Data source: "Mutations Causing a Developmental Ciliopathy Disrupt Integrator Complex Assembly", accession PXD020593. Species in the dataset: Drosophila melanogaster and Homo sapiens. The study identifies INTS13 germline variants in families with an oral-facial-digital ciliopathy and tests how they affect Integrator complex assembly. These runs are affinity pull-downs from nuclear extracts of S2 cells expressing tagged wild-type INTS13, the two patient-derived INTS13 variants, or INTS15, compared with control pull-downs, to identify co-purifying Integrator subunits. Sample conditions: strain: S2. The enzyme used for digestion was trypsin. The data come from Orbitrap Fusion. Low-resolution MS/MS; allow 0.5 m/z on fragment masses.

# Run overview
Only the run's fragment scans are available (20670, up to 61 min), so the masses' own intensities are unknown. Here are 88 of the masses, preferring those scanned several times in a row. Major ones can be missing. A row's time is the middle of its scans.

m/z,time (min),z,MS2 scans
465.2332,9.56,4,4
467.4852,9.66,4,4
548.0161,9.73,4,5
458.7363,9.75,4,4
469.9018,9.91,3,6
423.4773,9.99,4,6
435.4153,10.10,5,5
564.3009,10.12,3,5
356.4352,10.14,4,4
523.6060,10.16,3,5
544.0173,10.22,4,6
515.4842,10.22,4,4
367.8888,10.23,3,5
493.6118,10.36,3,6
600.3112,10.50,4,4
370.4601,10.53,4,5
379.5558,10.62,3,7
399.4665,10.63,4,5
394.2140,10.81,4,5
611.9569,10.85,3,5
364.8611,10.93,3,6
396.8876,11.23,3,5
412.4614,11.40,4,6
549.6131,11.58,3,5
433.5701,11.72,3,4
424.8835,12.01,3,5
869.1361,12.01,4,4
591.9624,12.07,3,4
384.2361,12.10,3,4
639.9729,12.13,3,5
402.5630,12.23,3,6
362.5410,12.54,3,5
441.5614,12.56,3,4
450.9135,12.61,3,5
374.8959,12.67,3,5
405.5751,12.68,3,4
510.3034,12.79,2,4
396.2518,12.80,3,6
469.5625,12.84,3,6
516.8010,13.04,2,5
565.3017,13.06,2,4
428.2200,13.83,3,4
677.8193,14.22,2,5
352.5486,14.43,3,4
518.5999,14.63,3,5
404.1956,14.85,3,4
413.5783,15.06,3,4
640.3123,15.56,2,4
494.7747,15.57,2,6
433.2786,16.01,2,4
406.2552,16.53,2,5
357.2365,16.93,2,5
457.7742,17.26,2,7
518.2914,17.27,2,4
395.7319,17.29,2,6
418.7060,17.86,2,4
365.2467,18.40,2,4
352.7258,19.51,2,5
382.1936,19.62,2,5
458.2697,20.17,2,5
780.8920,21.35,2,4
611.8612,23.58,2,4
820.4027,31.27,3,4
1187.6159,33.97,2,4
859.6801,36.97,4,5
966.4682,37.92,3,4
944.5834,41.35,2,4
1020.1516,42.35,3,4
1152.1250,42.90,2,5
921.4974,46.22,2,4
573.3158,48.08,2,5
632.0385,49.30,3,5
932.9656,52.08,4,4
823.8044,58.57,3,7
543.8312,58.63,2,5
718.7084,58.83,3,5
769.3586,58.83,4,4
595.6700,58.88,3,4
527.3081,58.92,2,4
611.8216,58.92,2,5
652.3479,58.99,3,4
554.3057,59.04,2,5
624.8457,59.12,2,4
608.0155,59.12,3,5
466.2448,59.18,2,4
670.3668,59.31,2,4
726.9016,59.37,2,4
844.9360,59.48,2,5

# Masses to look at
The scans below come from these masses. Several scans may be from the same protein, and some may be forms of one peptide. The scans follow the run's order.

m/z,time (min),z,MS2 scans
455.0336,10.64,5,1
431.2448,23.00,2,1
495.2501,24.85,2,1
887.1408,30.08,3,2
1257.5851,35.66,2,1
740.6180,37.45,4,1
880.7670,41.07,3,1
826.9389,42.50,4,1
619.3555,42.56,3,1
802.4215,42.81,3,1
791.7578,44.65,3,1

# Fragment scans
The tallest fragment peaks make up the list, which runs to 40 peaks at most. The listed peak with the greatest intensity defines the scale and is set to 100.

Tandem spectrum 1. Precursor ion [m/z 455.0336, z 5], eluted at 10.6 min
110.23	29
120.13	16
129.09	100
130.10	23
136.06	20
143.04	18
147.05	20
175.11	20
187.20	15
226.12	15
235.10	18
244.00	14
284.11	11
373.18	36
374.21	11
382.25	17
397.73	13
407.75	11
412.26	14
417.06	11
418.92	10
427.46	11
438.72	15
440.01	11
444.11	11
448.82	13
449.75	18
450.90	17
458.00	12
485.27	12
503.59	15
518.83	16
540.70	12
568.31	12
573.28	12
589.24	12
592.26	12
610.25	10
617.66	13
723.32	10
Candidate: ENRPILHPPHPQHESEPTR
How sure: 99%
Runners-up: none
From: LD43047p (Dmel\CG14712, Q9VGL0)
Peak annotations:
imm. H	110.23
y1	175.11
y3++	187.20
b2-H2O	226.12
b2	244.00
y3	373.18
y3 M+1	374.21
b9-H2O++ or b13+++	518.83
y9++	540.70
y5	589.24
b5-H2O or y15+++	592.26
b5	610.25
b6	723.32

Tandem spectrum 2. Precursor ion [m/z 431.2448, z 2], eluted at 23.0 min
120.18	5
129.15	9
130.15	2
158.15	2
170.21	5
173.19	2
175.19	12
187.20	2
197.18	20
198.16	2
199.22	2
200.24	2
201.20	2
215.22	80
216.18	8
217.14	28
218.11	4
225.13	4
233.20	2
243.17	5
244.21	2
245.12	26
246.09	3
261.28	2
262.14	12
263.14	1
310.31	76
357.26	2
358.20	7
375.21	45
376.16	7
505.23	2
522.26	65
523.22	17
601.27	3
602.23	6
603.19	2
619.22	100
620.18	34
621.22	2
Candidate: EIPFISR
How sure: 99%
Runners-up: none
From: Integrator complex subunit 8 (IntS8, A1ZAK1)
Peak annotations:
imm. F	120.18
y1	175.19
a2	215.22
b2-H2O	225.13
b2	243.17
y2-NH3	245.12
y2	262.14
y5++	310.31
y3-NH3	358.20
y3	375.21
y3 M+1	376.16
y4-NH3	505.23
y4	522.26
y4 M+1	523.22
y5-H2O	601.27
y5-NH3	602.23
y5-NH3 M+1	603.19
y5	619.22
y5 M+1	620.18

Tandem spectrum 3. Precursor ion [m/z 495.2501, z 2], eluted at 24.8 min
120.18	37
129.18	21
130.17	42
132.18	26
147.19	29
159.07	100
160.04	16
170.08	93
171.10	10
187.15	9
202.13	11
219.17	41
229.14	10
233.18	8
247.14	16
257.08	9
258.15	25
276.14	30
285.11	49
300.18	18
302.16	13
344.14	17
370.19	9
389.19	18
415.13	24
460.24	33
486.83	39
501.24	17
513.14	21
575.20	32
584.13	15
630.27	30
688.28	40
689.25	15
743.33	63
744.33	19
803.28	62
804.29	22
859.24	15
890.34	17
Candidate: WDLDALEK
How sure: 99%
Runners-up: none
From: Integrator complex subunit 8 (IntS8, A1ZAK1)
Peak annotations:
y1	147.19
y2-H2O	258.15
y2	276.14
b2	302.16
y3	389.19
b3	415.13
y4	460.24
y5	575.20
y6	688.28
y6 M+1	689.25
y7	803.28
y7 M+1	804.29

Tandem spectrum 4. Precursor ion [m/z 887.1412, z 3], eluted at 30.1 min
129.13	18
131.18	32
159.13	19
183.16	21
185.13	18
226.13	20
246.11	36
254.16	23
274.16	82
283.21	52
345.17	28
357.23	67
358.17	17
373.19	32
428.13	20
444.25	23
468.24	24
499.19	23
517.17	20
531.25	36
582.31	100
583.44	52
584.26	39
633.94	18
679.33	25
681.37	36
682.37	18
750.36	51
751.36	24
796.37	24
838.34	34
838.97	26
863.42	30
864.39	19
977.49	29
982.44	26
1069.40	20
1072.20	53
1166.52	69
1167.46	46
Candidate: LC(+57.02)ATAPGKPLWAINPSWDVPQPLK
How sure: 90%
Runners-up: none
From: Integrator complex subunit 8 (IntS8, A1ZAK1)
Peak annotations:
y1-H2O	129.13
imm. W	159.13
a2	246.11
b2	274.16
b3	345.17
y3	357.23
y3 M+1	358.17
b4-H2O	428.13
y4-NH3	468.24
b5-H2O	499.19
b5	517.17
y5	582.31
y5 M+1	583.44
b12++	633.94
y6	681.37
y6 M+1	682.37
y7	796.37
y8	982.44
y9	1069.40
y19++	1072.20
y10	1166.52
y10 M+1	1167.46

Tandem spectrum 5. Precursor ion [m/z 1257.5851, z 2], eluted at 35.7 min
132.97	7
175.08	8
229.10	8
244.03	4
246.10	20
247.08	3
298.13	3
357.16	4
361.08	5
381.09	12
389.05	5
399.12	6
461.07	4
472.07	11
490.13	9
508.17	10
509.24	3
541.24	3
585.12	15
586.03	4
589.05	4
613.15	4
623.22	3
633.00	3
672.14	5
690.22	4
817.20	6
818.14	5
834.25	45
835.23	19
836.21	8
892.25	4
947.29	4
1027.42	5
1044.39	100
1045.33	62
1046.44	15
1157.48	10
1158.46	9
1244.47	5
Candidate: DLC(+57.02)TISYGC(+57.02)SLSIPLPNDFDAR
How sure: 99%
Runners-up: none
From: Integrator complex subunit 8 (IntS8, A1ZAK1)
Peak annotations:
y1	175.08
b2	229.10
y2	246.10
b3	389.05
b4-H2O	472.07
b4	490.13
y4	508.17
y4 M+1	509.24
b5-H2O	585.12
b5-H2O M+1	586.03
y5	623.22
b6-H2O	672.14
b6	690.22
y7-NH3	817.20
y7	834.25
b8-H2O	892.25
y8	947.29
y9-NH3	1027.42
y9	1044.39
y9 M+1	1045.33
y10 or b10	1157.48
y11	1244.47

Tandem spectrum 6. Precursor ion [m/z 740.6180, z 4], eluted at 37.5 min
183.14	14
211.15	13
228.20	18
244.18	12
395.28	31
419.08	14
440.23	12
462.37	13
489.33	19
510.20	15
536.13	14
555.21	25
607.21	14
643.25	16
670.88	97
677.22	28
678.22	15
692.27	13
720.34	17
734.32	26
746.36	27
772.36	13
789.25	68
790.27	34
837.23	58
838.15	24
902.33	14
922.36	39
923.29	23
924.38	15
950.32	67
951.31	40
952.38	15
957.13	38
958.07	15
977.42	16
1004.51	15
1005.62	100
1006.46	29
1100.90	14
Candidate: YRELDC(+57.02)LPPLVEALQEMLPHC(+57.02)TFK
How sure: 90%
Runners-up: none
From: Integrator complex subunit 8 (IntS8, A1ZAK1)
Peak annotations:
y3 or y6++	395.28
b6++	419.08
y4	555.21
y17+++	670.88
b5	677.22
b5 M+1	678.22
y5	692.27
b12-H2O++	734.32
y6	789.25
y6 M+1	790.27
b6	837.23
b6 M+1	838.15
y7	902.33
a7	922.36
b7	950.32
b7 M+1	951.31
y16++	957.13
y17++	1005.62

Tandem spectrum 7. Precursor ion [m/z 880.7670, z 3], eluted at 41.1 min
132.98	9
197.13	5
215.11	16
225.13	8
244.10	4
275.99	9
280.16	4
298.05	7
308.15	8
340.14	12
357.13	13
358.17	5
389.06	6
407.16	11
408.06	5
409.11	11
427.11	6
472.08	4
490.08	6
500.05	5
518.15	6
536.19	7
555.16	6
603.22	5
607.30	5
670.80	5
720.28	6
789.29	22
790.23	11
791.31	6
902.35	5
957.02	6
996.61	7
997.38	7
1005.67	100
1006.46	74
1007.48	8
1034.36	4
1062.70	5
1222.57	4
Relative to scan 6, the neutral mass is about 319.16 Da lighter. The peaks in common include scan 6's y4, y6, y7, y16++, y17++ and y17+++. Shifted by that mass: scan 6's b6 to 518.15 (b4 here).
Candidate: ELDC(+57.02)LPPLVEALQEMLPHC(+57.02)TFK
How sure: 90%
Runners-up: none
From: Integrator complex subunit 8 (IntS8, A1ZAK1)
Peak annotations:
a2	215.11
b2-H2O	225.13
y2-H2O	275.99
b3-H2O	340.14
b4-H2O	500.05
b4	518.15
y4	555.16
a5	603.22
y17+++	670.80
y6	789.29
y6 M+1	790.23
y7	902.35
y16++	957.02
y17-H2O++	996.61
y17++	1005.67

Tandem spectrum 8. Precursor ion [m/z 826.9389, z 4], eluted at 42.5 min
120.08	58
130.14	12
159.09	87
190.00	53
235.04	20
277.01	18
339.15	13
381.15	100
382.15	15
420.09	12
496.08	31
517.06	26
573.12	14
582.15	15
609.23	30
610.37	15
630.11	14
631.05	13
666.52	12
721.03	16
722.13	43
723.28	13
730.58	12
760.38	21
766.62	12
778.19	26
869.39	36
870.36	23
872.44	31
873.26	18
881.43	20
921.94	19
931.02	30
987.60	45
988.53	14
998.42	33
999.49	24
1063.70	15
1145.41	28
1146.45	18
Candidate: (+42.01)-M(+15.99)DDPLKPKPVPLAAETVLWFEFLLDPHK
How sure: 99%
Runners-up: none
From: Integrator complex subunit 8 (IntS8, A1ZAK1)
Peak annotations:
imm. F	120.08
imm. W	159.09
b1	190.00
a2	277.01
y3	381.15
y3 M+1	382.15
b3	420.09
y4	496.08
b4	517.06
y9++	573.12
y5	609.23
y5 M+1	610.37
b5	630.11
y10++	666.52
y6	722.13
y6 M+1	723.28
b14++	766.62
y7	869.39
y7 M+1	870.36
b16-H2O++	872.44
b16++	881.43
b17-H2O++	921.94
b17++	931.02
b18++	987.60
y8	998.42
y8 M+1	999.49
y18++	1063.70
y9	1145.41
y9 M+1	1146.45

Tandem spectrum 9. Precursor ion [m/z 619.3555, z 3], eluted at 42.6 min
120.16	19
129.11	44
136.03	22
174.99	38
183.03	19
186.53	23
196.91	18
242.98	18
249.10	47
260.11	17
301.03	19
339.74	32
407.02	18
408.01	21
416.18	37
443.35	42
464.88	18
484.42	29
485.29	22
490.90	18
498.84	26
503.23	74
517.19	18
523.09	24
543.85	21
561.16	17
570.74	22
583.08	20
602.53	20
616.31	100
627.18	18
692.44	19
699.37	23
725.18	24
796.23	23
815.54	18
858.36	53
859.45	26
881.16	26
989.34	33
Candidate: TDLNVSLAALELLSGLAR
How sure: 90%
Runners-up: none
From: Uncharacterized protein, isoform H (CG32689, X2JEC6)
Peak annotations:
y1	174.99
y4	416.18
b9++	443.35
b10-H2O++	490.90
y5	503.23
y6	616.31
y8	858.36
y8 M+1	859.45

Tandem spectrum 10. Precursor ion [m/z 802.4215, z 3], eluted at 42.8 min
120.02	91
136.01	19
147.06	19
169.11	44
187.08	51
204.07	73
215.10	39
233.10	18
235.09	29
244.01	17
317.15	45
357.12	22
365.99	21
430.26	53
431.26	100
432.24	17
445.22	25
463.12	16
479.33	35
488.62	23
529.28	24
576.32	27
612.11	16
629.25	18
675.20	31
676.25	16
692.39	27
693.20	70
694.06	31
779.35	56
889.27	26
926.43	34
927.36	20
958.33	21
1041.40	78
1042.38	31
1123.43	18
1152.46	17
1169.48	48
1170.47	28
Candidate: TLIM(+15.99)AM(+15.99)PVSFLQDFSYVLLGK
How sure: 99%
Runners-up: none
From: Integrator complex subunit 8 (IntS8, A1ZAK1)
Peak annotations:
imm. F	120.02
imm. Y	136.01
y1	147.06
a2	187.08
y2	204.07
b2	215.10
y3	317.15
y4	430.26
b8++	445.22
b9++	488.62
y5	529.28
y10-H2O++	576.32
b6-H2O	675.20
b6-H2O M+1	676.25
y6	692.39
b6	693.20
b6 M+1	694.06
y7	779.35
b8	889.27
y8	926.43
y8 M+1	927.36
b9-H2O	958.33
y9	1041.40
y9 M+1	1042.38
b10	1123.43
y20++ or y10-NH3	1152.46
y10	1169.48
y10 M+1	1170.47

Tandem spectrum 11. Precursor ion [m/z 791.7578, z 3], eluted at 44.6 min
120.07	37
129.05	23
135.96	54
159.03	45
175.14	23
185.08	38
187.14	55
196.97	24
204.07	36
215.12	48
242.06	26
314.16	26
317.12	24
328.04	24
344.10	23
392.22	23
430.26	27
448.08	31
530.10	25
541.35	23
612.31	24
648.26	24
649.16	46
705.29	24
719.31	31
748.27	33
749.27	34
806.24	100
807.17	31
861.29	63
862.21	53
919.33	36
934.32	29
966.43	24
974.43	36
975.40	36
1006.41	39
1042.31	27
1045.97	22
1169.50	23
Relative to scan 10, the neutral mass is about 31.99 Da lighter. The peaks in common include that scan's b2, y2, y3, y4 and y10.
Candidate: TLIMAMPVSFLQDFSYVLLGK
How sure: 90%
Runners-up: none
From: Integrator complex subunit 8 (IntS8, A1ZAK1)
Peak annotations:
imm. F	120.07
y1-H2O	129.05
imm. Y	135.96
y3++	159.03
a2	187.14
b2-H2O	196.97
y2	204.07
b2	215.12
y3	317.12
b3	328.04
y4	430.26
b5	530.10
y10	1169.50

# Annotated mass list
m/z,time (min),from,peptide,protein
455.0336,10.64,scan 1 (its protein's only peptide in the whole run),ENRPILHPPHPQHESEPTR,LD43047p (Q9VGL0) (rests on one peptide)
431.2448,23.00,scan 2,EIPFISR,IntS8
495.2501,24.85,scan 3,WDLDALEK,IntS8
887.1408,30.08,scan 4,LC(+57.02)ATAPGKPLWAINPSWDVPQPLK,IntS8
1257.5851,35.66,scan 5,DLC(+57.02)TISYGC(+57.02)SLSIPLPNDFDAR,IntS8
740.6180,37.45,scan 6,YRELDC(+57.02)LPPLVEALQEMLPHC(+57.02)TFK,IntS8
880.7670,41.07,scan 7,ELDC(+57.02)LPPLVEALQEMLPHC(+57.02)TFK,IntS8
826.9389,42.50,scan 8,(+42.01)-M(+15.99)DDPLKPKPVPLAAETVLWFEFLLDPHK,IntS8
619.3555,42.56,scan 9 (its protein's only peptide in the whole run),TDLNVSLAALELLSGLAR,"Uncharacterized protein, isoform H (X2JEC6) (rests on one peptide)"
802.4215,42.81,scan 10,TLIM(+15.99)AM(+15.99)PVSFLQDFSYVLLGK,IntS8
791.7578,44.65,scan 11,TLIMAMPVSFLQDFSYVLLGK,IntS8

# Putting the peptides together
- Scans 2, 3, 4, 5, 6, 7, 8, 10 and 11: 8 peptides of Integrator complex subunit 8 (IntS8, A1ZAK1). These scans cover residues 1-28, 136-143, 156-177, 377-383, 434-457 and 554-598 of its 1007 residues.